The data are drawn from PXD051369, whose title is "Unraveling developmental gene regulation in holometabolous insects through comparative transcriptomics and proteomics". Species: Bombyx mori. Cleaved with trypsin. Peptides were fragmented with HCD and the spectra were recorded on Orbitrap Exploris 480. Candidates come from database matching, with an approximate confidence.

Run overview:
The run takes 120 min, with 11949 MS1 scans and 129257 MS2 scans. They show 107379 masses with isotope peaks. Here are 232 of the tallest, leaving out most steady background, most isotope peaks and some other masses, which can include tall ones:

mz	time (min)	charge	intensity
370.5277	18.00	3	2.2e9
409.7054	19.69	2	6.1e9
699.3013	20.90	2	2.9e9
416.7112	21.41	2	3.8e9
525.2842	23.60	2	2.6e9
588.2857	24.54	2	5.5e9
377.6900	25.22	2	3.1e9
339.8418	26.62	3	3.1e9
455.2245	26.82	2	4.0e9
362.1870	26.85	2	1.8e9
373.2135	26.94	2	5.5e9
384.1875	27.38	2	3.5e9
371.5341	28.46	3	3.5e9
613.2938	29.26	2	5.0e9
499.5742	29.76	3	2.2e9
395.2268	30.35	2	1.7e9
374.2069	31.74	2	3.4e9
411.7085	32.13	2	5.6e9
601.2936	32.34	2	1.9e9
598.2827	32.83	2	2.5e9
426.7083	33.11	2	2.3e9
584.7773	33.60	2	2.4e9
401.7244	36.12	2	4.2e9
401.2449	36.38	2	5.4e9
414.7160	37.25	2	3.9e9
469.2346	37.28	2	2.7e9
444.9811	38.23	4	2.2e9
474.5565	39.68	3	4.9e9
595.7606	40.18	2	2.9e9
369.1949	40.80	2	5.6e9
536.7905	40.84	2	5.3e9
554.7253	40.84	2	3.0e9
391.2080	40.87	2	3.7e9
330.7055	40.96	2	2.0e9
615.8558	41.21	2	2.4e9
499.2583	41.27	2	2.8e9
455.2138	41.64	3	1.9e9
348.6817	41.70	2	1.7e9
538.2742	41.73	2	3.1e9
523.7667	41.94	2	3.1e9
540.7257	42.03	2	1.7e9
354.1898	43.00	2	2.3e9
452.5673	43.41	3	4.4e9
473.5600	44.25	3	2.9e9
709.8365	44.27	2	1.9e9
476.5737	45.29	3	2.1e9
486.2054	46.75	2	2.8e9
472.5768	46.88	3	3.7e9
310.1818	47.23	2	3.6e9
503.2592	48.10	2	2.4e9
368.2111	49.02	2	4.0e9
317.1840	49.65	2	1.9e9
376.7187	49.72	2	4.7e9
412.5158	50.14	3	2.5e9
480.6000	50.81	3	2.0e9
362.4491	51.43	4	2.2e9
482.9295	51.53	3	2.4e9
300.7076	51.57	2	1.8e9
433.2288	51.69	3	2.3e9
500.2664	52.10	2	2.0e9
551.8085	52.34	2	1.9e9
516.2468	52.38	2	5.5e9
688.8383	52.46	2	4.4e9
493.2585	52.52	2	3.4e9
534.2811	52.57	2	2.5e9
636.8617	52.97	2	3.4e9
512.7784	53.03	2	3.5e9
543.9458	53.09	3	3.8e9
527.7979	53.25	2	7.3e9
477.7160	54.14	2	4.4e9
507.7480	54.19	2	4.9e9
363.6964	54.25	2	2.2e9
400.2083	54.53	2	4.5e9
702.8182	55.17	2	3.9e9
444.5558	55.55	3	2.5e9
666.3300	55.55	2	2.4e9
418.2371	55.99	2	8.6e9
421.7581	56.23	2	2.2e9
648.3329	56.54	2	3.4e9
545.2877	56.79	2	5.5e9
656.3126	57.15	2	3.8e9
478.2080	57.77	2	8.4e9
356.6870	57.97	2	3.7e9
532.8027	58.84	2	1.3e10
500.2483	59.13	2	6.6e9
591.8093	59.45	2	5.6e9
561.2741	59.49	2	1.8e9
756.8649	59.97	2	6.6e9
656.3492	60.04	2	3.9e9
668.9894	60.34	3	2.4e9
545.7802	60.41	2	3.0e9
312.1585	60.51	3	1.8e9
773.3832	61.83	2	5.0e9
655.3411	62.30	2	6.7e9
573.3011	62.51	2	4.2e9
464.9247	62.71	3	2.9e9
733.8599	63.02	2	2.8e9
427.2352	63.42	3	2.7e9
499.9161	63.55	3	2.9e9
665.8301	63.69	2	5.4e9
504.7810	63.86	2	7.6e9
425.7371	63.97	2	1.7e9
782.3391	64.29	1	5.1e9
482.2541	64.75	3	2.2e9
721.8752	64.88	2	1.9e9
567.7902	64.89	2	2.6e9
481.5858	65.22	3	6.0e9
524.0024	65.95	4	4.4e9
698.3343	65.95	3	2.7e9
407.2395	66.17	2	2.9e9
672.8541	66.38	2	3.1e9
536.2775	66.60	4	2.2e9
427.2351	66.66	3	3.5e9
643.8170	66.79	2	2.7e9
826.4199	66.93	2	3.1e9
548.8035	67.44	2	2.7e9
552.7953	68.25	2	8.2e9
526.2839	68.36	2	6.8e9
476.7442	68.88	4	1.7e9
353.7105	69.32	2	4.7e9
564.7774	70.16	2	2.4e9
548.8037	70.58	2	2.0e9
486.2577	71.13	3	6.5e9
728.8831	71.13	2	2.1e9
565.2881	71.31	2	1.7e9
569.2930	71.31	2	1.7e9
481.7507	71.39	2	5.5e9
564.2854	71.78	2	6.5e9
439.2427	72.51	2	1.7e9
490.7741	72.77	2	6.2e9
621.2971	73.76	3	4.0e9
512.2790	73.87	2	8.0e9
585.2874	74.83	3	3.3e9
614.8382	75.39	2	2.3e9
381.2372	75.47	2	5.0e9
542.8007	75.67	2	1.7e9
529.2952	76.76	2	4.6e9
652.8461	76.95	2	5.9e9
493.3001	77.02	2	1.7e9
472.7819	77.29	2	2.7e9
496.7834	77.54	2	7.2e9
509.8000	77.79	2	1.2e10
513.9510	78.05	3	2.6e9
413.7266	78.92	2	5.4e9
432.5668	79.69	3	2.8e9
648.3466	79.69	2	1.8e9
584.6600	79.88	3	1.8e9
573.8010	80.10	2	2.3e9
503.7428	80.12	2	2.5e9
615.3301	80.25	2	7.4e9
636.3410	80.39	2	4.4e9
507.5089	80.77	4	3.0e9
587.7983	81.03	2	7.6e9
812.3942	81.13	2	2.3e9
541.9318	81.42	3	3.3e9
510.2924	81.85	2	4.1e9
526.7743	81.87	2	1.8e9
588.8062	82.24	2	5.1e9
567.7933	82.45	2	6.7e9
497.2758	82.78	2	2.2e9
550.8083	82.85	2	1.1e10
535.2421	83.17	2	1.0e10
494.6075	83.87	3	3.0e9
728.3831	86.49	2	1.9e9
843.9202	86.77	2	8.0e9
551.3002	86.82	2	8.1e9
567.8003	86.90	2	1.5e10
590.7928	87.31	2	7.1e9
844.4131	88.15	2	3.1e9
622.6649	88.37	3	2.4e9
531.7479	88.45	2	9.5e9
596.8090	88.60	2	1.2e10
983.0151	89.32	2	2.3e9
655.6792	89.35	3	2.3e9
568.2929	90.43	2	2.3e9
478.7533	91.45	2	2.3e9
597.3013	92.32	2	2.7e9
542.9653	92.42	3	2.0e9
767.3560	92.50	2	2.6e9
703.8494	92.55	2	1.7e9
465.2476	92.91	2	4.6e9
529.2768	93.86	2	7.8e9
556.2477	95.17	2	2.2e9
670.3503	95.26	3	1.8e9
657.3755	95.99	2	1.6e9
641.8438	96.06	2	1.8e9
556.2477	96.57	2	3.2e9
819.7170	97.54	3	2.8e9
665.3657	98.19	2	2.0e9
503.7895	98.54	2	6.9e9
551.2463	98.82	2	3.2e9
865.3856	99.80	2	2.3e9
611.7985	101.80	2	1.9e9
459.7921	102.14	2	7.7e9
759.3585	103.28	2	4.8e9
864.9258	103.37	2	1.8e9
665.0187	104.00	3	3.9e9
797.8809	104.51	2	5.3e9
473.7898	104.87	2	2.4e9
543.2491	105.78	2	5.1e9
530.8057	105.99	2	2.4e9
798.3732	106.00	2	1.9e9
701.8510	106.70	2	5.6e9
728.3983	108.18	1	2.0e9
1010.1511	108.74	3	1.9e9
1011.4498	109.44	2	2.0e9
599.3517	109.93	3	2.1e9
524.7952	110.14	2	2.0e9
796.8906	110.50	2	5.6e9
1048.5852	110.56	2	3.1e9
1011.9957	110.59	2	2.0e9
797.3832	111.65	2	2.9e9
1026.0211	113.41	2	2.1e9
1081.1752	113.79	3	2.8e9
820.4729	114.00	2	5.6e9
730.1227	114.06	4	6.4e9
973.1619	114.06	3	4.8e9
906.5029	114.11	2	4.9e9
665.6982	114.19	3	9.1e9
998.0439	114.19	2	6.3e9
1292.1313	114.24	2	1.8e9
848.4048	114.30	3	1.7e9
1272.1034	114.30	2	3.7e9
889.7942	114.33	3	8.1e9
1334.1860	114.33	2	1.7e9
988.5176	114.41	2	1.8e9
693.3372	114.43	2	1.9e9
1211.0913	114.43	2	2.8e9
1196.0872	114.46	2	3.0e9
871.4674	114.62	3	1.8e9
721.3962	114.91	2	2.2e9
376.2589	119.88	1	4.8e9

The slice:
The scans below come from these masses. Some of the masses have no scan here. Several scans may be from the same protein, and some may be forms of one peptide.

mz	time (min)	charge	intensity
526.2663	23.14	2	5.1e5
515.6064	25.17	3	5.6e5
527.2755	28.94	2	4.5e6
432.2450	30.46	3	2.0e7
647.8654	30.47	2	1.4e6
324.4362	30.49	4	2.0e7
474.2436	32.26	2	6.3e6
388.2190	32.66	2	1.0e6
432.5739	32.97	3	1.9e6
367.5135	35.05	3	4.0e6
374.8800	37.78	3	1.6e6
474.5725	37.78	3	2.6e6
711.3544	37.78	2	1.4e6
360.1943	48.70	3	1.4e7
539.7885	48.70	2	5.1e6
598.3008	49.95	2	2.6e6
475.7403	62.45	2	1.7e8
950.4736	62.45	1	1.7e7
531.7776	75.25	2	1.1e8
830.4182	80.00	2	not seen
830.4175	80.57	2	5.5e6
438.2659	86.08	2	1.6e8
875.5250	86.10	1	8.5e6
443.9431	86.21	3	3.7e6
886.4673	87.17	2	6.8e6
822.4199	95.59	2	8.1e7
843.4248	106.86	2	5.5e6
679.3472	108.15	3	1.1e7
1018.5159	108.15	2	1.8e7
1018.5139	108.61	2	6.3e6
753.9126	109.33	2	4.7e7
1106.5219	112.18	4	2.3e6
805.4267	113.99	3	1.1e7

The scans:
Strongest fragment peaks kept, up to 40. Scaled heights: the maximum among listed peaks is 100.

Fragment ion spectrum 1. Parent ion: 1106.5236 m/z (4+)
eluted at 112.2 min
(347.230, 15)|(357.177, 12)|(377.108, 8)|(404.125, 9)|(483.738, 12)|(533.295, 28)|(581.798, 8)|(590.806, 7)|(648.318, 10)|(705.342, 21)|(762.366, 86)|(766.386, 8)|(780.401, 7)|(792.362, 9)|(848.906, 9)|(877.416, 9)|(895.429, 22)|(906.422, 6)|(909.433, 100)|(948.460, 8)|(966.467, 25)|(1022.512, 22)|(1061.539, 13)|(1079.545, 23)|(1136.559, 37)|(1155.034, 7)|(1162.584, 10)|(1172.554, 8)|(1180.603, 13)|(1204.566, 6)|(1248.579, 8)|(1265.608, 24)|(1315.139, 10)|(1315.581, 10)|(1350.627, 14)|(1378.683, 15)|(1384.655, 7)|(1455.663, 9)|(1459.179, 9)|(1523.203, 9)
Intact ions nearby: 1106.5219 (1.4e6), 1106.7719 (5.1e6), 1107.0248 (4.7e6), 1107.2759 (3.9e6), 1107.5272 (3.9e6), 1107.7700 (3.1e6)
Identified fragments:
347.230  y3
357.177  int(DQL)
404.125  int(C[Carbamidomethyl]DQ)
483.738  b9^2
533.295  y5
581.798  b11-18^2
590.806  b11^2
648.318  y6
705.342  y7
762.366  y8
780.401  b7
792.362  b14^2
848.906  b15^2
877.416  b8-18
895.429  b8
906.422  b16^2
909.433  y9
948.460  b9-18
966.467  b9
1022.512  y10
1061.539  b10-18
1079.545  b10
1136.559  y11
1155.034  b20^2
1162.584  b11-18
1180.603  b11
1204.566  b21^2
1248.579  y12-17
1265.608  y12
1378.683  y13
1384.655  b25-18^2
1455.663  b13
1459.179  b26^2
1523.203  b27^2
Proposed sequence: EPRPNSVDALTC[Carbamidomethyl]DQLDVNFHVGYASMQLENLFGGDGELSK, 0.99

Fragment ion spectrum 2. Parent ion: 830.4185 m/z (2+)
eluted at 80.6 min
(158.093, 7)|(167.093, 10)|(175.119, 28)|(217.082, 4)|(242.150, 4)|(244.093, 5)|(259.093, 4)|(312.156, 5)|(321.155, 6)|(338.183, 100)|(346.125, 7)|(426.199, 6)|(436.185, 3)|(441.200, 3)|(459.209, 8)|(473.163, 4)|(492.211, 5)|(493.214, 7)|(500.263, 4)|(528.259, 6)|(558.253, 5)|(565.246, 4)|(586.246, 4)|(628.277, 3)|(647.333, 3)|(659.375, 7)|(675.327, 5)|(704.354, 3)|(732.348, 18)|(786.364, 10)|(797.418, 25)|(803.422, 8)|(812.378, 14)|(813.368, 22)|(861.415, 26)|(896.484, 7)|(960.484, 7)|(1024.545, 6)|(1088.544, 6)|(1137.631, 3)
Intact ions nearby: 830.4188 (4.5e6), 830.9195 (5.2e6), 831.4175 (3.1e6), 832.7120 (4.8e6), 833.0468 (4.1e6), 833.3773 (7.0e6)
Identified fragments:
158.093  y1-17
175.119  y1
312.156  b3-18
346.125  int(SEE)
441.200  b4-18
459.209  b4
797.418  y7-64
861.415  y7
896.484  y8-64
960.484  y8
1024.545  y9-64
1088.544  y9
1137.631  y10-64
Proposed sequence: LSEELQVPM[Oxidation]EEALR, 0.90

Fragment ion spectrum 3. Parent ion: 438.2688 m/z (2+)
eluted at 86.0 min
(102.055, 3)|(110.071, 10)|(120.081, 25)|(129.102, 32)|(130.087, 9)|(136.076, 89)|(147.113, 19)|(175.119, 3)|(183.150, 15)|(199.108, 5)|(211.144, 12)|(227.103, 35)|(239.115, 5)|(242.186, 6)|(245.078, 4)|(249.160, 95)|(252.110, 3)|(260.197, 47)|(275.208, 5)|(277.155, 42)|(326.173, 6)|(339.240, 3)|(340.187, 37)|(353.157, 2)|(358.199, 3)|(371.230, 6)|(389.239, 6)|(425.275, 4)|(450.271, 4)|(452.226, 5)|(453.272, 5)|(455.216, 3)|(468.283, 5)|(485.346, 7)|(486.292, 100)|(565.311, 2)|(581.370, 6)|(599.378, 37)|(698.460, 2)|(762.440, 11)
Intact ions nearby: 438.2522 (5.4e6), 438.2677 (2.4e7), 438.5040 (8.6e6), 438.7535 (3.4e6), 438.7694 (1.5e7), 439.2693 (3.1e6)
Identified fragments:
102.055  immonium E
129.102  y1-18
130.087  y1-17
136.076  immonium Y
147.113  y1
183.150  int(IP-28)
199.108  int(PE-28)
211.144  int(IP)
227.103  int(PE)
242.186  y2-18
249.160  a2
260.197  y2
277.155  b2
340.187  int(IPE)
371.230  y3-18
389.239  y3
453.272  int(IPEL)
468.283  y4-18
486.292  y4
581.370  y5-18
599.378  y5
762.440  y6
Proposed sequence: LYIPELK, 0.90

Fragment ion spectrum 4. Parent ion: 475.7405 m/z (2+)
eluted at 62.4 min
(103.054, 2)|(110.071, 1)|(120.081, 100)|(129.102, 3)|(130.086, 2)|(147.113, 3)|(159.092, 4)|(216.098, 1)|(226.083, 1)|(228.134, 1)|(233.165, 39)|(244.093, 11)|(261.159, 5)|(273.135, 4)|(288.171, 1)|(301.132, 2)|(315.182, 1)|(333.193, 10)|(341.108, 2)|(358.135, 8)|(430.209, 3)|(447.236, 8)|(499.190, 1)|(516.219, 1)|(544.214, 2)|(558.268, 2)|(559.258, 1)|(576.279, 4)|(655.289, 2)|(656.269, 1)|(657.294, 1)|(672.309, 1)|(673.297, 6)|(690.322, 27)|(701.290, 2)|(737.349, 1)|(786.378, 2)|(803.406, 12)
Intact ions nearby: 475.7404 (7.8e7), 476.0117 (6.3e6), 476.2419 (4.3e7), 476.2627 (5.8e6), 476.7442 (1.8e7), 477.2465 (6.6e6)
Identified fragments:
120.081  immonium F
129.102  y1-18
130.086  y1-17
147.113  y1
159.092  immonium W
216.098  int(NE-28)
226.083  int(NE-18)
228.134  int(LN)
233.165  a2
244.093  int(NE)
261.159  b2
273.135  int(NW-28)
301.132  int(NW)
315.182  y2-18
333.193  y2
358.135  int(NEN)
430.209  y3-17
447.236  y3
544.214  int(NENW)
558.268  y4-18
559.258  y4-17
576.279  y4
672.309  y5-18
673.297  y5-17
690.322  y5
786.378  y6-17
803.406  y6
Proposed sequence: FLNENWK, 0.99

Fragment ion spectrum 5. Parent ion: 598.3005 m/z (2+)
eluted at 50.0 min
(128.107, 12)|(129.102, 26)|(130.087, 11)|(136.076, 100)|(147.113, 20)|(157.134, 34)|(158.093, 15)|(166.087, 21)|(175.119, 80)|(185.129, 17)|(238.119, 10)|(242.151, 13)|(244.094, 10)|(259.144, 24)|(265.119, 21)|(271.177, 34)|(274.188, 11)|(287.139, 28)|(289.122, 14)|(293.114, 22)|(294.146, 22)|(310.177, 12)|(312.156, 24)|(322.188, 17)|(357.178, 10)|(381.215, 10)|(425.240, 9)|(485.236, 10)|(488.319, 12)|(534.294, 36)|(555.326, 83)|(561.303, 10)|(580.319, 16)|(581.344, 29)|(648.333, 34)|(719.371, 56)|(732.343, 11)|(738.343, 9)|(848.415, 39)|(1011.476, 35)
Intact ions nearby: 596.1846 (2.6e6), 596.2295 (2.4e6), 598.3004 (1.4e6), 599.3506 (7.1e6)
Identified fragments:
136.076  immonium Y
157.134  a2
158.093  y1-17
175.119  y1
185.129  b2
265.119  int(YE-28)
274.188  y2
293.114  int(YE)
561.303  y5
648.333  y6
719.371  y7
848.415  y8
1011.476  y9
Proposed sequence: ALYEASASEVR, 0.99

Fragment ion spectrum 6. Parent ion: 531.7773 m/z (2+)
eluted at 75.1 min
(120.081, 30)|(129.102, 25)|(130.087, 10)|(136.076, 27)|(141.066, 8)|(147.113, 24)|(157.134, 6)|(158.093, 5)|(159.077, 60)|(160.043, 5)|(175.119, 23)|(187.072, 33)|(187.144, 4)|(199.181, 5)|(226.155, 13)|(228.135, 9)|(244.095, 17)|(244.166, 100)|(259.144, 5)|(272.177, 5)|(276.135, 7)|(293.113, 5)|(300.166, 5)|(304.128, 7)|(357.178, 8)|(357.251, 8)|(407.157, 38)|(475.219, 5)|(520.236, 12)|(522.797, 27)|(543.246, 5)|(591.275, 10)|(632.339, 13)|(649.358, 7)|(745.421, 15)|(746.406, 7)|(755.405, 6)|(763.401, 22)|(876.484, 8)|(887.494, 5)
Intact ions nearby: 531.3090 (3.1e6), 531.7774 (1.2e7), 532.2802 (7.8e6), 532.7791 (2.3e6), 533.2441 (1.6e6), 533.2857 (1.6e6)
Identified fragments:
129.102  y1-18
130.087  y1-17
136.076  immonium Y
147.113  y1
159.077  a2
187.072  b2
226.155  y2-18
228.135  int(LN)
244.095  int(NE)
244.166  y2
293.113  int(EY)
357.178  int(LNE)
357.251  y3
407.157  int(NEY)
543.246  b5
649.358  y5
763.401  y6
876.484  y7
Proposed sequence: DALNEYIPK, 0.99

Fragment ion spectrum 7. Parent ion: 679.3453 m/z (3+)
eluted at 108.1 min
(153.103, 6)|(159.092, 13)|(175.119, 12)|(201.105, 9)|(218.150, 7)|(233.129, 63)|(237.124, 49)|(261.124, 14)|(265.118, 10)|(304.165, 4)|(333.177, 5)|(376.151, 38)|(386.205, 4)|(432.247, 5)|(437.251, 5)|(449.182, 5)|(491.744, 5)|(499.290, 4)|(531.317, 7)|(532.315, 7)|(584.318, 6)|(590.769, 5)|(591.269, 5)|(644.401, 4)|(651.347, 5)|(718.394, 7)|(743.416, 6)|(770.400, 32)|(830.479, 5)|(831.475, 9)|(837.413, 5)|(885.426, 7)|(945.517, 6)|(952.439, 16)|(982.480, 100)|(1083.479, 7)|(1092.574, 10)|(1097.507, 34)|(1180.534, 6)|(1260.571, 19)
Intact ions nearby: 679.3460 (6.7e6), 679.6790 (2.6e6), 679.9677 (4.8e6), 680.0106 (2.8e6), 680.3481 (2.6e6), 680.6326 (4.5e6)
Identified fragments:
218.150  y2
386.205  b4
499.290  b5
590.769  y11^2
591.269  y11^2 M+1
651.347  y6
743.416  b7
837.413  y8
952.439  y9
1083.479  y10
1180.534  y11
Proposed sequence: LSGQLLMLPMN[Deamidated]GEGQFTAK, 0.90

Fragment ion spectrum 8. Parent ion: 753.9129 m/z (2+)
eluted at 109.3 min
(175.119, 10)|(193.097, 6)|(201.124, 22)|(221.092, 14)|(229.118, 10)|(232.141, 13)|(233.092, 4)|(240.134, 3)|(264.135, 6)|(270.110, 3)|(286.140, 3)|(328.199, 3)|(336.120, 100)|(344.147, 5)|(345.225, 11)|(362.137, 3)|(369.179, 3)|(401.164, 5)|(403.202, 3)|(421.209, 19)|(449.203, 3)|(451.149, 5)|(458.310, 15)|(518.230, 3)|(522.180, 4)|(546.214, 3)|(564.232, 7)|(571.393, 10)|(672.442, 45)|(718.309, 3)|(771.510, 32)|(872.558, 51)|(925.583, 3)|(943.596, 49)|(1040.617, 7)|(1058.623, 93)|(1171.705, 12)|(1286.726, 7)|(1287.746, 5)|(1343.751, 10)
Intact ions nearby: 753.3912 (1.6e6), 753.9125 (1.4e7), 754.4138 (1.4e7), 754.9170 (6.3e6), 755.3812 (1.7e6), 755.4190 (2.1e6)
Identified fragments:
175.119  y1
193.097  a2
201.124  int(TV)
221.092  b2
229.118  int(DI)
232.141  y2
286.140  int(GDI)
328.199  y3-17
336.120  b3
344.147  int(DID)
345.225  y3
421.209  a4
449.203  b4
458.310  y4
564.232  b5
571.393  y5
672.442  y6
718.309  b7-18
771.510  y7
872.558  y8
925.583  y9-18
943.596  y9
1040.617  y10-18
1058.623  y10
1171.705  y11
1286.726  y12
1343.751  y13
Proposed sequence: YGDIDATVTIILGR, 0.99

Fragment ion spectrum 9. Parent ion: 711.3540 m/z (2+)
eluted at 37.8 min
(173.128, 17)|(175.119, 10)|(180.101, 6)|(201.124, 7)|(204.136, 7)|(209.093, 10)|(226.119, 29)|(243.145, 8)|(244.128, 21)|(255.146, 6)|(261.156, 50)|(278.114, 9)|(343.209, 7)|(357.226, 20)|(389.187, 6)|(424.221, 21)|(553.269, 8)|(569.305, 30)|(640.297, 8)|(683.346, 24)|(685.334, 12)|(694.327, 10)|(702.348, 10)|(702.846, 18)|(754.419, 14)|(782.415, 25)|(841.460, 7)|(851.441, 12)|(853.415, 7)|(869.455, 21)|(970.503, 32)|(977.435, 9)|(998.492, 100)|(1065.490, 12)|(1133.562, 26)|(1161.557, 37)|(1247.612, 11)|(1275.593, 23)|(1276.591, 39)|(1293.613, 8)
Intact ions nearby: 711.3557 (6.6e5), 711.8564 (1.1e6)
Identified fragments:
173.128  a2
201.124  b2
243.145  y2-18
244.128  y2-17
261.156  y2
278.114  int(YN)
357.226  b3
424.221  y3
553.269  y4
569.305  b5
640.297  y5
683.346  b6
702.348  parent-18^2
702.846  parent-17^2
754.419  a7
782.415  b7
841.460  a8
851.441  b8-18
853.415  y7
869.455  b8
970.503  a9
998.492  b9
1065.490  y9
1133.562  a10
1161.557  b10
1247.612  a11
1275.593  b11
Proposed sequence: SIRPDNVSEYNK, 0.99

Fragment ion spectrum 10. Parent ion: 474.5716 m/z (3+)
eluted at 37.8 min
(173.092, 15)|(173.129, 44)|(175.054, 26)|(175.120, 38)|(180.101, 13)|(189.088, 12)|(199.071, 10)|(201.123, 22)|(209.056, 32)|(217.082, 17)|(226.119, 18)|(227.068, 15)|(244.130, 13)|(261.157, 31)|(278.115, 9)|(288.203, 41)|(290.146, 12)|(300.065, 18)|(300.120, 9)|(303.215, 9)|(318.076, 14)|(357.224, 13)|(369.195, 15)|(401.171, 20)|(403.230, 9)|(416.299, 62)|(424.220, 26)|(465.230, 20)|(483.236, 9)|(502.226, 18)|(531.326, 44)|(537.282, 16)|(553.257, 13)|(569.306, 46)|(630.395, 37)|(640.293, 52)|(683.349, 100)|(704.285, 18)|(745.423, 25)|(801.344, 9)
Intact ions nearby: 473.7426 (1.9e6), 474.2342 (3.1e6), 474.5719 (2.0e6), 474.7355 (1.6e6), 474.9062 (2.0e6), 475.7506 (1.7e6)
Same neutral mass as scan 9, at another charge and at about the same time. The peaks in common include scan 9's b2, b3, b5, b6, y2, y3, y4 and y5.
Identified fragments:
173.129  a2
201.123  b2
244.130  y2-17
261.157  y2
357.224  b3
424.220  y3
553.257  y4
569.306  b5
640.293  y5
683.349  b6
Proposed sequence: SIRPDNVSEYNK, 0.99

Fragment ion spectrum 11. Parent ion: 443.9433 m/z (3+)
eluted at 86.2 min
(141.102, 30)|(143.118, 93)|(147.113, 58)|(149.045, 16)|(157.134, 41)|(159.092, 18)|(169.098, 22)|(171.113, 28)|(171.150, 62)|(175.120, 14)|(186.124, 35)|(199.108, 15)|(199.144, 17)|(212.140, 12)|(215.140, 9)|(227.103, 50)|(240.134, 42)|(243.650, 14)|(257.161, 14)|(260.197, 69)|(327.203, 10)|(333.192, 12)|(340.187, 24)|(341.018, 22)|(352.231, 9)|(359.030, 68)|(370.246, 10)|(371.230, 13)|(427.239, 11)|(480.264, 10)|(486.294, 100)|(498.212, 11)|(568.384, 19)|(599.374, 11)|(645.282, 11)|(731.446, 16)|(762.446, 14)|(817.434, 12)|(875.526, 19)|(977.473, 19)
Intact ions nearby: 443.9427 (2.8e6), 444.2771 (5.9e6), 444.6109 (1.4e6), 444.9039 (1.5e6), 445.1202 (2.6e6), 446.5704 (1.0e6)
Compared with scan 3, the neutral mass is about 454.29 Da heavier. Recurring here: that scan's y1, y2, y4, y5 and y6. Shifted by that mass: that scan's b2 to 731.446 (b6 here).
Identified fragments:
147.113  y1
171.150  a2
199.144  b2
243.650  y4^2
260.197  y2
340.187  int(IPE)
370.246  int(AK[Carbamidomethyl]L)
371.230  y3-18
486.294  y4
568.384  b5
599.374  y5
731.446  b6
762.446  y6
875.526  y7
Proposed sequence: VVAK[Carbamidomethyl]LYIPELK, 0.55 / [Carbamidomethyl]-VVAKLYIPELK, 0.15
Localization is not certain.

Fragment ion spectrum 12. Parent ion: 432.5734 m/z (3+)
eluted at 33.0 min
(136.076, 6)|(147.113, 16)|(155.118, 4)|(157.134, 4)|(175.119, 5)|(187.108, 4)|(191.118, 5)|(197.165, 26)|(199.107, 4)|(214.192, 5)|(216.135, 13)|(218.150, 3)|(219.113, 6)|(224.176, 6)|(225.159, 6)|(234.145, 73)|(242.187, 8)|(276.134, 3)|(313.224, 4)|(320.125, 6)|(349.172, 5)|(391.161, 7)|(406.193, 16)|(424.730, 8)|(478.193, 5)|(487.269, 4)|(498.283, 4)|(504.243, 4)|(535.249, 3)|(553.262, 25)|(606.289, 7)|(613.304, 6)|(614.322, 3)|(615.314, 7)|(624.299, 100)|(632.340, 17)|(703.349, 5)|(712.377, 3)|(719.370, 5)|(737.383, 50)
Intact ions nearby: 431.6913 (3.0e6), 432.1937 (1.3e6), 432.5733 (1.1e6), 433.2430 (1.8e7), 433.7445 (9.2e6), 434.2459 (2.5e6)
Identified fragments:
175.119  y1
214.192  a2
224.176  b2-18
225.159  b2-17
242.187  b2
498.283  y4
613.304  y5
712.377  y6
Proposed sequence: IKDVQVN[Deamidated]SVHR, 0.65

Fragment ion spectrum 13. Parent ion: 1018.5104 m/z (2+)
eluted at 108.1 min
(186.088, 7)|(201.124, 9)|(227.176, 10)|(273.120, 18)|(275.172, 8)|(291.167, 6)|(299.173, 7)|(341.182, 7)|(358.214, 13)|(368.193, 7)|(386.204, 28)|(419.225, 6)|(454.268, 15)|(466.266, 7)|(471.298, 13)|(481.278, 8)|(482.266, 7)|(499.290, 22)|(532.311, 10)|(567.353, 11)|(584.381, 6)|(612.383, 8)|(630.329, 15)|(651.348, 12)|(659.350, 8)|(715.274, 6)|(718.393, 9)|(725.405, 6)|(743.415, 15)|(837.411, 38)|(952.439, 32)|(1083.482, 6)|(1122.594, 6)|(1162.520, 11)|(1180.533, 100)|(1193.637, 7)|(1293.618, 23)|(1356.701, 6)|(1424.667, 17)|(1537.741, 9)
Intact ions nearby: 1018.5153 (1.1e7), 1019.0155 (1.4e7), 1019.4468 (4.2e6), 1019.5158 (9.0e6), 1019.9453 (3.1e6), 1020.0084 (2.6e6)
The same neutral mass as scan 7, in a different charge state and at about the same time. The peaks in common include scan 7's b4, b5, b7, y6, y8, y9, y10 and y11.
Identified fragments:
186.088  int(GQ)
201.124  b2
227.176  int(LL)
273.120  int(SGQ)
299.173  int(GQL)
358.214  int(LLM)
368.193  b4-18
386.204  b4
466.266  y4
471.298  int(LLML)
481.278  b5-18
482.266  b5-17
499.290  b5
651.348  y6
725.405  b7-18
743.415  b7
837.411  y8
952.439  y9
1083.482  y10
1162.520  y11-18
1180.533  y11
1293.618  y12
1424.667  y13
1537.741  y14
Proposed sequence: LSGQLLMLPMN[Deamidated]GEGQFTAK, 0.99

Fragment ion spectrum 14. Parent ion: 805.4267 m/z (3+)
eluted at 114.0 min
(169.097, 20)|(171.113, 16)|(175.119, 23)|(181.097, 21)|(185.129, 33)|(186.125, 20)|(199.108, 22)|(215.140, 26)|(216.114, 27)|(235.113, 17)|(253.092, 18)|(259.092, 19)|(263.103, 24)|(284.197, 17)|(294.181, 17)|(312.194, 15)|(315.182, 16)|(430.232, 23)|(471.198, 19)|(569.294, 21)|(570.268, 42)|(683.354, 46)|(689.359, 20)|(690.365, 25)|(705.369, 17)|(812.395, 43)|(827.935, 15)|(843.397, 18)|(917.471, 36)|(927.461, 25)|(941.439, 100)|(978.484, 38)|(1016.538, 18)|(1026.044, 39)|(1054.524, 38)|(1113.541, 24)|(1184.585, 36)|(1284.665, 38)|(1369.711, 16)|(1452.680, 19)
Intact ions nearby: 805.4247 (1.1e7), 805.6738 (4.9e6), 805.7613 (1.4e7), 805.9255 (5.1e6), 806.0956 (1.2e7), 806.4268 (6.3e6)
Identified fragments:
215.140  y2-18
263.103  b2
689.359  y6
705.369  b13-18^2
827.935  b15^2
978.484  b18^2
Proposed sequence: DFLKPLADHAFATLNADDILLT, 0.60

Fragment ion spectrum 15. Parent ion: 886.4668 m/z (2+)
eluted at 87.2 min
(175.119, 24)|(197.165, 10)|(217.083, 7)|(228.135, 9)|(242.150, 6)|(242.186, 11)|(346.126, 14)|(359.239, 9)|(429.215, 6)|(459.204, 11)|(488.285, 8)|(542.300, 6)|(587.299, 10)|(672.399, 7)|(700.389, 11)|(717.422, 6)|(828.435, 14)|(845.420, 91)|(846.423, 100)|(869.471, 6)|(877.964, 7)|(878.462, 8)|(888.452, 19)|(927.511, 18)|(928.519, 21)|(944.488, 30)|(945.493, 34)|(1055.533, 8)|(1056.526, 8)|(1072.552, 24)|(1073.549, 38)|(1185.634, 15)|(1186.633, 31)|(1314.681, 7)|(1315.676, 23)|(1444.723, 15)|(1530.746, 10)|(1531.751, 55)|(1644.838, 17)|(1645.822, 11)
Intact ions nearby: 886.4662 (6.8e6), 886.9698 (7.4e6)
Identified fragments:
175.119  y1
242.186  b2
346.126  int(SEE)
359.239  y3
488.285  y4
587.299  b5
700.389  b6
828.435  b7
845.420  y7
877.964  parent-17^2
878.462  parent-17^2 M+1
927.511  b8
928.519  b8 M+1
944.488  y8
945.493  y8 M+1
1055.533  y9-17
1072.552  y9
1185.634  y10
1314.681  y11
1530.746  y13
Proposed sequence: KLSEELQVPMEEALR, 0.99

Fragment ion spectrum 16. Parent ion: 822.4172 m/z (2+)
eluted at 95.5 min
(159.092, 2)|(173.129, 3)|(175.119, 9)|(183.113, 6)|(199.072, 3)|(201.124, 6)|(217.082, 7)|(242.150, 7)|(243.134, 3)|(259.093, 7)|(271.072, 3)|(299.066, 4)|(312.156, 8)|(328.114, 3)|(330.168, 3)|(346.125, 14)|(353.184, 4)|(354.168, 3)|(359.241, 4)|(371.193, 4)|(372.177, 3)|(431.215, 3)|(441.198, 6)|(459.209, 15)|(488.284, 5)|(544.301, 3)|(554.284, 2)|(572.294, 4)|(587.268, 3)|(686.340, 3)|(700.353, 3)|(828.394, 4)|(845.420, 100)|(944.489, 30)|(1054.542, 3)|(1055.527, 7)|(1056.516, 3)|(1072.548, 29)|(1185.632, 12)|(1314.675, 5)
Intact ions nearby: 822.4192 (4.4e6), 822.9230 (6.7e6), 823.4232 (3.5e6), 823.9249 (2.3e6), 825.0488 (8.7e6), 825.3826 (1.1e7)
Compared with scan 2, the neutral mass is about 16.00 Da lighter. Recurring here: that scan's b4 and y1. Shifted by that mass: scan 2's y7 to 845.420, y8 to 944.489, y9 to 1072.548.
Identified fragments:
173.129  a2
175.119  y1
183.113  b2-18
199.072  int(SE-18)
201.124  b2
217.082  int(SE)
242.150  int(LQ)
243.134  int(EL)
259.093  int(EE)
312.156  b3-18
328.114  int(SEE-18)
330.168  b3
346.125  int(SEE)
353.184  int(ELQ-18)
354.168  int(EEL-18)
359.241  y3
371.193  int(ELQ)
372.177  int(EEL)
431.215  a4
441.198  b4-18
459.209  b4
488.284  y4
544.301  a5
554.284  b5-18
572.294  b5
700.353  b6
828.394  y7-17
845.420  y7
944.489  y8
1054.542  y9-18
1055.527  y9-17
1072.548  y9
1185.632  y10
1314.675  y11
Proposed sequence: LSEELQVPMEEALR, 0.99

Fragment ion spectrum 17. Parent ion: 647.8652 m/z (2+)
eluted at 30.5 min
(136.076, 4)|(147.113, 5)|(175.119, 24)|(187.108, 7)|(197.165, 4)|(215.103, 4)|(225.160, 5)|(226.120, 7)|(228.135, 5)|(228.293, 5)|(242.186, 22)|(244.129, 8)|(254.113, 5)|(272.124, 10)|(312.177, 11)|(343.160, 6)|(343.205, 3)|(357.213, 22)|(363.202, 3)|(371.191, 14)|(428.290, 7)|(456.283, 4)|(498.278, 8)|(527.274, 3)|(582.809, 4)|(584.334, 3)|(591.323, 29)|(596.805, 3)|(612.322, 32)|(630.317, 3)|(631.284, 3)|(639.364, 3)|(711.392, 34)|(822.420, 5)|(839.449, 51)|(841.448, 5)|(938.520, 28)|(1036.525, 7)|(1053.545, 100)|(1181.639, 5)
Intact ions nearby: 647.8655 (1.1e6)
Identified fragments:
175.119  y1
187.108  int(SV)
215.103  int(DV)
225.160  b2-17
228.135  int(VQ)
242.186  b2
244.129  int(KD)
312.177  y2
343.160  int(DVQ)
357.213  b3
428.290  a4
456.283  b4
498.278  y4
527.274  y9^2
582.809  y10-17^2
591.323  y10^2
612.322  y5
711.392  y6
822.420  y7-17
839.449  y7
938.520  y8
1036.525  y9-17
1053.545  y9
1181.639  y10
Proposed sequence: IKDVQVNSVHR, 0.99

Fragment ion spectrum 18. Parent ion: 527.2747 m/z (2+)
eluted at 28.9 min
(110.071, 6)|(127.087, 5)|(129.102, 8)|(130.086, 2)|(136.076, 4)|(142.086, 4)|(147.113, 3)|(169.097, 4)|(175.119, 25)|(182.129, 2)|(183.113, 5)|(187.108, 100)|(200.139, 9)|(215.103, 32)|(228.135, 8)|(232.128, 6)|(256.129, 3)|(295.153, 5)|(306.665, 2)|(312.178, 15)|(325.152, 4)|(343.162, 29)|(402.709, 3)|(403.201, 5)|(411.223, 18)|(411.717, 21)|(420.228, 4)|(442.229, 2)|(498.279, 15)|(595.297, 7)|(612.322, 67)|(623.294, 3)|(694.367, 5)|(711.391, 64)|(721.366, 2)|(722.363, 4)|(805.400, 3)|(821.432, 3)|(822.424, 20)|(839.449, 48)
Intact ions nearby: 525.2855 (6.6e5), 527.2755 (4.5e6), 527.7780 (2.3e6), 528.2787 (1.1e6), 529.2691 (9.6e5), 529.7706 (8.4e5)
Compared with scan 17, this peptide measures about 241.18 Da lighter. Shared peaks include scan 17's y1, y2, y4, y5, y6 and y7. Shifted by that mass: scan 17's b4 to 215.103 (b2 here).
Identified fragments:
110.071  immonium H
175.119  y1
187.108  a2
200.139  int(VQ-28)
215.103  b2
228.135  int(VQ)
295.153  y2-17
306.665  y5^2
312.178  y2
325.152  b3-18
343.162  b3
411.223  y7-18^2
411.717  y7-17^2
420.228  y7^2
442.229  b4
498.279  y4
595.297  y5-17
612.322  y5
694.367  y6-17
711.391  y6
821.432  y7-18
822.424  y7-17
839.449  y7
Proposed sequence: DVQVNSVHR, 0.99

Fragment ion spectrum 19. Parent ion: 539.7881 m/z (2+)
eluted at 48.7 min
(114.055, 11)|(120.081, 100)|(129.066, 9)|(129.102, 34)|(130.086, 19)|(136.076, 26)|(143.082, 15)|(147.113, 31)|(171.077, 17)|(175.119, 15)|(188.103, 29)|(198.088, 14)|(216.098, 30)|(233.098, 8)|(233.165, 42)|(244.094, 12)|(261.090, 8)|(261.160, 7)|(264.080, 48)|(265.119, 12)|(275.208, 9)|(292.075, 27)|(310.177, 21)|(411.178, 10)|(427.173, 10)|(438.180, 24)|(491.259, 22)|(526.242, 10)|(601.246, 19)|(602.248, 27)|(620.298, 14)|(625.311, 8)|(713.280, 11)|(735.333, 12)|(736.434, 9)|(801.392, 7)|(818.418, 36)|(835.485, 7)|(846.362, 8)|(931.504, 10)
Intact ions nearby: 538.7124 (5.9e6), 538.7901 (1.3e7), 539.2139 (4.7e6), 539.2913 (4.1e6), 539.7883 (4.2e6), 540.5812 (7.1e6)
Relative to scan 4, this peptide measures about 128.10 Da heavier. The peaks in common include that scan's b2 and y1. Moved by the same mass: scan 4's y5 to 818.418 (y6 here), y6 to 931.504 (y7 here).
Identified fragments:
120.081  immonium F
129.102  y1-18
130.086  y1-17
147.113  y1
233.165  a2
261.160  b2
275.208  y2
801.392  y6-17
818.418  y6
931.504  y7
Proposed sequence: FLNENWKK, 0.98
Likely co-fragmented peptide: SWHVVM[Oxidation]QDESTQR, 3+, precursor 540.25. Ions: y1 175.119, b3 411.178, y4 491.259, y5 620.298, y6 735.333

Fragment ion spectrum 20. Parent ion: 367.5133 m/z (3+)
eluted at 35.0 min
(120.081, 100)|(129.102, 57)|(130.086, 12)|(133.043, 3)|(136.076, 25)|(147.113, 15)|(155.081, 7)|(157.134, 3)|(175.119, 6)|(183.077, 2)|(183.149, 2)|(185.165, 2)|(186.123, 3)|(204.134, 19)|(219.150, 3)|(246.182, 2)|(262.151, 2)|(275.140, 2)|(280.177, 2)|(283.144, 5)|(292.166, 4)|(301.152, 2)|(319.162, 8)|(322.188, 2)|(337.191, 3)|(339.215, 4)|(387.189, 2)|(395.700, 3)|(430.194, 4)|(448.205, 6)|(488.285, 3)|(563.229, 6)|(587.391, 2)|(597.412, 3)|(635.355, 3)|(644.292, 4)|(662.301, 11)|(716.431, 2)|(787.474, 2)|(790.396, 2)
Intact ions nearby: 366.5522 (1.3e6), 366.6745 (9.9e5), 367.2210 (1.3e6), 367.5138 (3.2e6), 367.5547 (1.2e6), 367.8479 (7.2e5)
Identified fragments:
120.081  immonium F
129.102  y1-18
130.086  y1-17
136.076  immonium Y
147.113  y1
186.123  y2-18
204.134  y2
283.144  a2
292.166  int(YK)
301.152  y3-18
319.162  y3
387.189  y7-17^2
395.700  y7^2
430.194  y4-18
448.205  y4
563.229  y5
644.292  y6-18
662.301  y6
790.396  y7
Proposed sequence: FYKVDEN[Deamidated]GK, 0.99

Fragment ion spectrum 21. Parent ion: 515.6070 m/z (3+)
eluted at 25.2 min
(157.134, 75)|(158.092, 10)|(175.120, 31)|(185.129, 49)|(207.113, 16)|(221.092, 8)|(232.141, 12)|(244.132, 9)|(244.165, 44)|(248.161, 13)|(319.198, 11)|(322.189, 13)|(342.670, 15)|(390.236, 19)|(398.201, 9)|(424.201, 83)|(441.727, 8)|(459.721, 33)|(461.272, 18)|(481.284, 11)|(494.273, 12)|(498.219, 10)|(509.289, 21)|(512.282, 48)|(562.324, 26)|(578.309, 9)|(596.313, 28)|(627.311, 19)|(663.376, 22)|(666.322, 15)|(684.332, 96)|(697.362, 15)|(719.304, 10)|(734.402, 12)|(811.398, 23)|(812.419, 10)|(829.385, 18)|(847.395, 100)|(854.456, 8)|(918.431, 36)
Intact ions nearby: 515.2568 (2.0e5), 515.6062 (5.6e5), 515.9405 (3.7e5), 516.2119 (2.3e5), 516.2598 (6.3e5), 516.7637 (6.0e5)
Identified fragments:
248.161  y2
319.198  y3
390.236  y4
441.727  b9^2
461.272  y5
509.289  b5
562.324  y6
578.309  b6-18
596.313  b6
663.376  y7
697.362  b7
734.402  y8
811.398  b8
Proposed sequence: RPPSASTNATTAAATK, 0.99

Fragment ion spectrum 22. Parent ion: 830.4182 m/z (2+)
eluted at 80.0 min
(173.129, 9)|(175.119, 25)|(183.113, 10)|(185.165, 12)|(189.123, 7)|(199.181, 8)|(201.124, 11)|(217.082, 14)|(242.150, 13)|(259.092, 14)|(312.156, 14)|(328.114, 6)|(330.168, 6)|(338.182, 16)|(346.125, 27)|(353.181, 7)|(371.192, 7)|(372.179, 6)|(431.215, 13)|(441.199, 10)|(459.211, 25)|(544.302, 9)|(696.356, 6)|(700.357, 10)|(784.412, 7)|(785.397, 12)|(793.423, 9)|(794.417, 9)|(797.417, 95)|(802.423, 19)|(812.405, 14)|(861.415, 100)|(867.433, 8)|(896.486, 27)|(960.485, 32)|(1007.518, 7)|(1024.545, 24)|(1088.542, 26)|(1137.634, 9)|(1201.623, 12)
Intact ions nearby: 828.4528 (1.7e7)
The same precursor as scan 2. The peaks in common include that scan's b4, y1, y7, y8 and y9.
Identified fragments:
173.129  a2
175.119  y1
183.113  b2-18
201.124  b2
217.082  int(SE)
242.150  int(LQ)
259.092  int(EE)
312.156  b3-18
328.114  int(SEE-18)
330.168  b3
346.125  int(SEE)
353.181  int(ELQ-18)
371.192  int(ELQ)
372.179  int(EEL)
431.215  y7^2
441.199  b4-18
459.211  b4
700.357  b6
797.417  y7-64
861.415  y7
896.486  b8
960.485  y8
1024.545  y9-64
1088.542  y9
1137.634  y10-64
1201.623  y10
Proposed sequence: LSEELQVPM[Oxidation]EEALR, 0.99

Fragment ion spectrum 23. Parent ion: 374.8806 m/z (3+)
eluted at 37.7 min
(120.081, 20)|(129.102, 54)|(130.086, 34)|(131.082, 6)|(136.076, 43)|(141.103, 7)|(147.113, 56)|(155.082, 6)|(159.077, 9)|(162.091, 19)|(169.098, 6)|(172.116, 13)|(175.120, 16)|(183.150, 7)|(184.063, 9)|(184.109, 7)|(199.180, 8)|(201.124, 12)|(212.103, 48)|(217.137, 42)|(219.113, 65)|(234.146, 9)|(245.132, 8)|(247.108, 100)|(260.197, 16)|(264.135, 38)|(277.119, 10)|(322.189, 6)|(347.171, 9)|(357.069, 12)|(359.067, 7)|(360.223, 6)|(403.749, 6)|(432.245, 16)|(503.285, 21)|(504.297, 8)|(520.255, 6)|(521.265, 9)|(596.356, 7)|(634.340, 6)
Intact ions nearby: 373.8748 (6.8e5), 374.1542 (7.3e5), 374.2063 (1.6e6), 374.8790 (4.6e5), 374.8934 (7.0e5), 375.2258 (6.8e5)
Identified fragments:
129.102  y1-18
130.086  y1-17
131.082  a2
147.113  y1
159.077  b2
201.124  y2-17
322.189  y10^3
360.223  y4
403.749  y8^2
596.356  y6
Proposed sequence: TGGTPLHVAAAK, 0.90

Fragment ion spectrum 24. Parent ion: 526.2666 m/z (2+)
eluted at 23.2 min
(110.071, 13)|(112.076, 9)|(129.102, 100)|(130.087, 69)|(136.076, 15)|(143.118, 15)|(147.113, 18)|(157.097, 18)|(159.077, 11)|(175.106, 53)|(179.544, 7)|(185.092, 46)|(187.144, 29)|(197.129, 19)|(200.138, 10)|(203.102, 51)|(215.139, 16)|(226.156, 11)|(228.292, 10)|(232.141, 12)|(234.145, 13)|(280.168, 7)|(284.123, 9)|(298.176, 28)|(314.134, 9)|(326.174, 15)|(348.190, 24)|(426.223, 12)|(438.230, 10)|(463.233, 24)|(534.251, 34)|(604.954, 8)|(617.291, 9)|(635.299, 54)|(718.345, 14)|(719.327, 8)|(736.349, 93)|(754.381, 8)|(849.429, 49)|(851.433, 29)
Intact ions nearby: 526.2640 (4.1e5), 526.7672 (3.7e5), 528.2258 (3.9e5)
Identified fragments:
129.102  y1-18
130.087  y1-17
147.113  y1
159.077  int(TG)
175.106  a2
185.092  b2-18
187.144  int(TI-28)
197.129  int(TI-18)
203.102  b2
215.139  int(TI)
234.145  y2
298.176  b3-18
348.190  y3
534.251  y5
617.291  y6-18
635.299  y6
718.345  y7-18
719.327  y7-17
736.349  y7
849.429  y8
Proposed sequence: TTITTGENSK, 0.99

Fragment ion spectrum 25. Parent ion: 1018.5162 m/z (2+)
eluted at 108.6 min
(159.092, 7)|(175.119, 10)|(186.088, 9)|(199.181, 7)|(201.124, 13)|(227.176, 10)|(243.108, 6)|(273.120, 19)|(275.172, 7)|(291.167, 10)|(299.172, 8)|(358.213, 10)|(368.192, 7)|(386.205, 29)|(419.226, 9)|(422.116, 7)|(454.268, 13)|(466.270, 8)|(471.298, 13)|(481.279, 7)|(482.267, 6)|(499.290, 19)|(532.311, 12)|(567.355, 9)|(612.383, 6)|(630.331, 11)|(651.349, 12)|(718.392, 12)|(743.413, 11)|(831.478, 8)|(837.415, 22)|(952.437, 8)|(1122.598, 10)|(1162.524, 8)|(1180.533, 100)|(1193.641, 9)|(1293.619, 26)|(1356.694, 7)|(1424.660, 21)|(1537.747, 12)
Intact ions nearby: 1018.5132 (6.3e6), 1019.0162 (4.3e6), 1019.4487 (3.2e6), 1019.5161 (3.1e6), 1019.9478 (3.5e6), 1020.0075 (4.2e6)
Same neutral mass as scan 7, in a different charge state and at about the same time. Recurring here: that scan's b4, b5, b7, y6, y8, y9 and y11.
Identified fragments:
186.088  int(GQ)
199.181  int(LL-28)
201.124  b2
227.176  int(LL)
273.120  int(SGQ)
299.172  int(GQL)
358.213  a4
368.192  b4-18
386.205  b4
466.270  y4
471.298  a5
481.279  b5-18
482.267  b5-17
499.290  b5
651.349  y6
743.413  b7
837.415  y8
952.437  y9
1162.524  y11-18
1180.533  y11
1293.619  y12
1424.660  y13
1537.747  y14
Proposed sequence: LSGQLLMLPMN[Deamidated]GEGQFTAK, 0.99

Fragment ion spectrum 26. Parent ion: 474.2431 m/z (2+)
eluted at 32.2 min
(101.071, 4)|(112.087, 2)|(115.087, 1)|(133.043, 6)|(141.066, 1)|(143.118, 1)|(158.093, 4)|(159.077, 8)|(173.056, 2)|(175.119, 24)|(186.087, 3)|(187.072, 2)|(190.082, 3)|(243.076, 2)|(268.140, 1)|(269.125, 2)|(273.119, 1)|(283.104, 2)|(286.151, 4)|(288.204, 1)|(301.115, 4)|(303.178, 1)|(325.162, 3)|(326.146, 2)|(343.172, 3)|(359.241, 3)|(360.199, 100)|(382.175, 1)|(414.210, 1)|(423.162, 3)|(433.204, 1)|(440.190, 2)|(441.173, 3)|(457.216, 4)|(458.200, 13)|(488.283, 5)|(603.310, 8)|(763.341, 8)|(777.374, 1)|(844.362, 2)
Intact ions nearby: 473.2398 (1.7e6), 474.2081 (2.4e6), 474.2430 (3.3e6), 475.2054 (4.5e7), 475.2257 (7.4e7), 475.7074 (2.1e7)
Identified fragments:
112.087  immonium R-17
143.118  a2
158.093  y1-17
175.119  y1
777.374  y7
Proposed sequence: VAADISESR, 0.65

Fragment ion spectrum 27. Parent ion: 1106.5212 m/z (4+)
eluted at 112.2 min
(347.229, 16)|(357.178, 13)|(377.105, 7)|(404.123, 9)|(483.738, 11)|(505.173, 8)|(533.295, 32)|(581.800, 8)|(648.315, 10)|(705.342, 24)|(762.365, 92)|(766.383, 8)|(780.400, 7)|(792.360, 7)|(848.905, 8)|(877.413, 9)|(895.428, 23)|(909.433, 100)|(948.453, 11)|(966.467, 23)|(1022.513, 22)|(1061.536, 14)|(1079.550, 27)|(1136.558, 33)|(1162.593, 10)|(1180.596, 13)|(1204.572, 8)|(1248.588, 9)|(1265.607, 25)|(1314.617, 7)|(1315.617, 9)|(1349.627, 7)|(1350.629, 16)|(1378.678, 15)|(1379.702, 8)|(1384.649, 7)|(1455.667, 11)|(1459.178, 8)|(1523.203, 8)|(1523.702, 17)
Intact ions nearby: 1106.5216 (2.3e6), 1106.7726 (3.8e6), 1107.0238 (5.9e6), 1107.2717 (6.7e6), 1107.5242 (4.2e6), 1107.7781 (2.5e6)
Same precursor as scan 1 and at about the same time. Shared peaks include that scan's y6, y7, y8, y9, y10, y11, y12 and y13.
Identified fragments:
347.229  y3
357.178  int(DQL)
404.123  int(C[Carbamidomethyl]DQ)
483.738  b9^2
505.173  int(TC[Carbamidomethyl]DQ)
533.295  y5
581.800  b11-18^2
648.315  y6
705.342  y7
762.365  y8
780.400  b7
792.360  b14^2
848.905  b15^2
877.413  b8-18
895.428  b8
909.433  y9
948.453  b9-18
966.467  b9
1022.513  y10
1061.536  b10-18
1079.550  b10
1136.558  y11
1162.593  b11-18
1180.596  b11
1204.572  b21^2
1248.588  y12-17
1265.607  y12
1314.617  b23^2
1378.678  y13
1384.649  b25-18^2
1455.667  b13
1459.178  b26^2
1523.203  b27^2
1523.702  b27^2 M+1
Proposed sequence: EPRPNSVDALTC[Carbamidomethyl]DQLDVNFHVGYASMQLENLFGGDGELSK, 0.99

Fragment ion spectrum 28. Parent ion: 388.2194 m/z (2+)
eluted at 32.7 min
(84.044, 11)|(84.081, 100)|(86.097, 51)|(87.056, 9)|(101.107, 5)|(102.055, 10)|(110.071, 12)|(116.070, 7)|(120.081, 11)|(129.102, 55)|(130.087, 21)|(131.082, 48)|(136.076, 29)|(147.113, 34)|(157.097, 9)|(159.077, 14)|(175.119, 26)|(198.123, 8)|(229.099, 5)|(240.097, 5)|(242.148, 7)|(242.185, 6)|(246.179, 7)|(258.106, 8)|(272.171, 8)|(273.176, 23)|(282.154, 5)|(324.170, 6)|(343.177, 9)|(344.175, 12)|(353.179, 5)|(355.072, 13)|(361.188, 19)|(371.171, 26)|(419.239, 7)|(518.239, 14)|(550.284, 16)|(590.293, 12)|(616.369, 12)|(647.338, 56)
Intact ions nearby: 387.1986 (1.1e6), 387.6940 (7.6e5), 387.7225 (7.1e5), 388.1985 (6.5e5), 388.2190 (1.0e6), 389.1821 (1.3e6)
Identified fragments:
84.044  immonium E-18
84.081  immonium K-17
86.097  immonium L/I
101.107  immonium K
102.055  immonium E
129.102  y1-18
130.087  y1-17
131.082  a2
147.113  y1
159.077  b2
246.179  y2
616.369  y5
Proposed sequence: SAEQLVK selected as M+1, 0.35 / SASGAVGVK, 0.10
More than one peptide fits the precursor and some of the fragments.

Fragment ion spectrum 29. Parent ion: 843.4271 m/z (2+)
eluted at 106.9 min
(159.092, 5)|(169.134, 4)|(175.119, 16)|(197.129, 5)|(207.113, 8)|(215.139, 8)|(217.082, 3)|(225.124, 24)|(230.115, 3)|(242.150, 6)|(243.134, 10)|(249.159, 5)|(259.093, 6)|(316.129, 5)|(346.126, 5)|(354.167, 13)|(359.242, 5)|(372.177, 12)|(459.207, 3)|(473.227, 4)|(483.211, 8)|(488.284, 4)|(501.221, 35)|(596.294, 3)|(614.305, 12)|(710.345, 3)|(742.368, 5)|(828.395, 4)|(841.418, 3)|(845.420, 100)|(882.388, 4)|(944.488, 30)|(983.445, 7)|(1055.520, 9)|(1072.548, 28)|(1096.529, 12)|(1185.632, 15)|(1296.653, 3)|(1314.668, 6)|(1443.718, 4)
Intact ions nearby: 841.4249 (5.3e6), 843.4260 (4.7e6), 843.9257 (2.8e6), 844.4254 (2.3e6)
Against scan 16, this peptide measures about 42.02 Da heavier. Shared peaks include scan 16's y1, y3, y4, y7, y8, y9, y10 and y11. Moved by the same mass: that scan's b4 to 501.221, b5 to 614.305, b6 to 742.368.
Identified fragments:
169.134  int(VP-28)
175.119  y1
197.129  int(VP)
215.139  a2
217.082  int(SE)
225.124  b2-18
242.150  int(LQ)
243.134  b2
259.093  int(EE)
346.126  int(SEE)
354.167  b3-18
359.242  y3
372.177  b3
459.207  int(SEEL)
473.227  a4
483.211  b4-18
488.284  y4
501.221  b4
596.294  b5-18
614.305  b5
742.368  b6
828.395  y7-17
845.420  y7
944.488  y8
1055.520  y9-17
1072.548  y9
1185.632  y10
1296.653  y11-18
1314.668  y11
1443.718  y12
Proposed sequence: [Acetyl]-LSEELQVPMEEALR, 0.80

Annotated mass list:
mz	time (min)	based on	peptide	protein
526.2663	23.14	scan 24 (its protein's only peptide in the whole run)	TTITTGENSK	ER membrane protein complex subunit 10 (A0A8R2AN93) (rests on one peptide)
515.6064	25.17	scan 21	RPPSASTNATTAAATK	cGMP-dependent protein kinase interacting domain-containing protein (A0A8R2HQL9)
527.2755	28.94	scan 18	DVQVNSVHR	Hemolymph juvenile hormone binding protein (A0A8R1WFH9)
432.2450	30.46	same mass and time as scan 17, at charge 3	IKDVQVNSVHR	Hemolymph juvenile hormone binding protein (A0A8R1WFH9)
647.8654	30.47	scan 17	IKDVQVNSVHR	Hemolymph juvenile hormone binding protein (A0A8R1WFH9)
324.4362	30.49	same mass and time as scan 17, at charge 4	IKDVQVNSVHR	Hemolymph juvenile hormone binding protein (A0A8R1WFH9)
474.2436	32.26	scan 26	VAADISESR (uncertain)	cGMP-dependent protein kinase interacting domain-containing protein (A0A8R2HQL9), if the peptide is right
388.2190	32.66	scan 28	SAEQLVK selected as M+1 (only a guess)	cGMP-dependent protein kinase interacting domain-containing protein (A0A8R2HQL9), if the peptide is right
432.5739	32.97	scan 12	IKDVQVN[Deamidated]SVHR (uncertain)	Hemolymph juvenile hormone binding protein (A0A8R1WFH9), if the peptide is right
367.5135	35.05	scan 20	FYKVDEN[Deamidated]GK	UBI2
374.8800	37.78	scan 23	TGGTPLHVAAAK	cGMP-dependent protein kinase interacting domain-containing protein (A0A8R2HQL9)
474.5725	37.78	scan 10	SIRPDNVSEYNK	Histone deacetylase (A0A8R2ATV6)
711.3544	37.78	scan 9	SIRPDNVSEYNK	Histone deacetylase (A0A8R2ATV6)
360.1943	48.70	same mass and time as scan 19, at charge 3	FLNENWKK	Hemolymph juvenile hormone binding protein (A0A8R1WFH9)
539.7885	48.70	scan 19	FLNENWKK	Hemolymph juvenile hormone binding protein (A0A8R1WFH9)
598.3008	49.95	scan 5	ALYEASASEVR	cGMP-dependent protein kinase interacting domain-containing protein (A0A8R2HQL9)
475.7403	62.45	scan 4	FLNENWK	Hemolymph juvenile hormone binding protein (A0A8R1WFH9)
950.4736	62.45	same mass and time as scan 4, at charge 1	FLNENWK	Hemolymph juvenile hormone binding protein (A0A8R1WFH9)
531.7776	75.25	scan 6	DALNEYIPK	Hemolymph juvenile hormone binding protein (A0A8R1WFH9)
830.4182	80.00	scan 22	LSEELQVPM[Oxidation]EEALR	Hemolymph juvenile hormone binding protein (A0A8R1WFH9)
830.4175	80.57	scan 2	LSEELQVPM[Oxidation]EEALR	Hemolymph juvenile hormone binding protein (A0A8R1WFH9)
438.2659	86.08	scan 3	LYIPELK	Hemolymph juvenile hormone binding protein (A0A8R1WFH9)
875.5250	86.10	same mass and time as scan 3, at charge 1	LYIPELK	Hemolymph juvenile hormone binding protein (A0A8R1WFH9)
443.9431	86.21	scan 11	VVAK[Carbamidomethyl]LYIPELK (uncertain)	Hemolymph juvenile hormone binding protein (A0A8R1WFH9), if the peptide is right
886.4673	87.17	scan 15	KLSEELQVPMEEALR	Hemolymph juvenile hormone binding protein (A0A8R1WFH9)
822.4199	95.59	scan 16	LSEELQVPMEEALR	Hemolymph juvenile hormone binding protein (A0A8R1WFH9)
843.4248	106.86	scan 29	[Acetyl]-LSEELQVPMEEALR (uncertain)	Hemolymph juvenile hormone binding protein (A0A8R1WFH9), if the peptide is right
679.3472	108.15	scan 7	LSGQLLMLPMN[Deamidated]GEGQFTAK	Hemolymph juvenile hormone binding protein (A0A8R1WFH9)
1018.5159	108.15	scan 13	LSGQLLMLPMN[Deamidated]GEGQFTAK	Hemolymph juvenile hormone binding protein (A0A8R1WFH9)
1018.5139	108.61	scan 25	LSGQLLMLPMN[Deamidated]GEGQFTAK	Hemolymph juvenile hormone binding protein (A0A8R1WFH9)
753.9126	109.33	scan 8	YGDIDATVTIILGR	Hemolymph juvenile hormone binding protein (A0A8R1WFH9)
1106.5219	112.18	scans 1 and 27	EPRPNSVDALTC[Carbamidomethyl]DQLDVNFHVGYASMQLENLFGGDGELSK	Hemolymph juvenile hormone binding protein (A0A8R1WFH9)
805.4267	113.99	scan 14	DFLKPLADHAFATLNADDILLT (uncertain)	Hemolymph juvenile hormone binding protein (A0A8R1WFH9), if the peptide is right

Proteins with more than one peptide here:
- Scans 1, 2, 3, 4, 6, 7, 8, 13, 15, 16, 17, 18, 19, 22, 25 and 27: 11 peptides of Hemolymph juvenile hormone binding protein (A0A8R1WFH9). These scans cover residues 452-460, 509-519, 525-531, 538-610 and 615-636 of its 658 residues. Scans 11, 12, 14 and 29 may belong here too.
- Scans 5, 21 and 23: 3 peptides of cGMP-dependent protein kinase interacting domain-containing protein (A0A8R2HQL9). These scans cover residues 199-210, 706-721 and 813-823 of its 909 residues. Scans 26 and 28 may belong here too.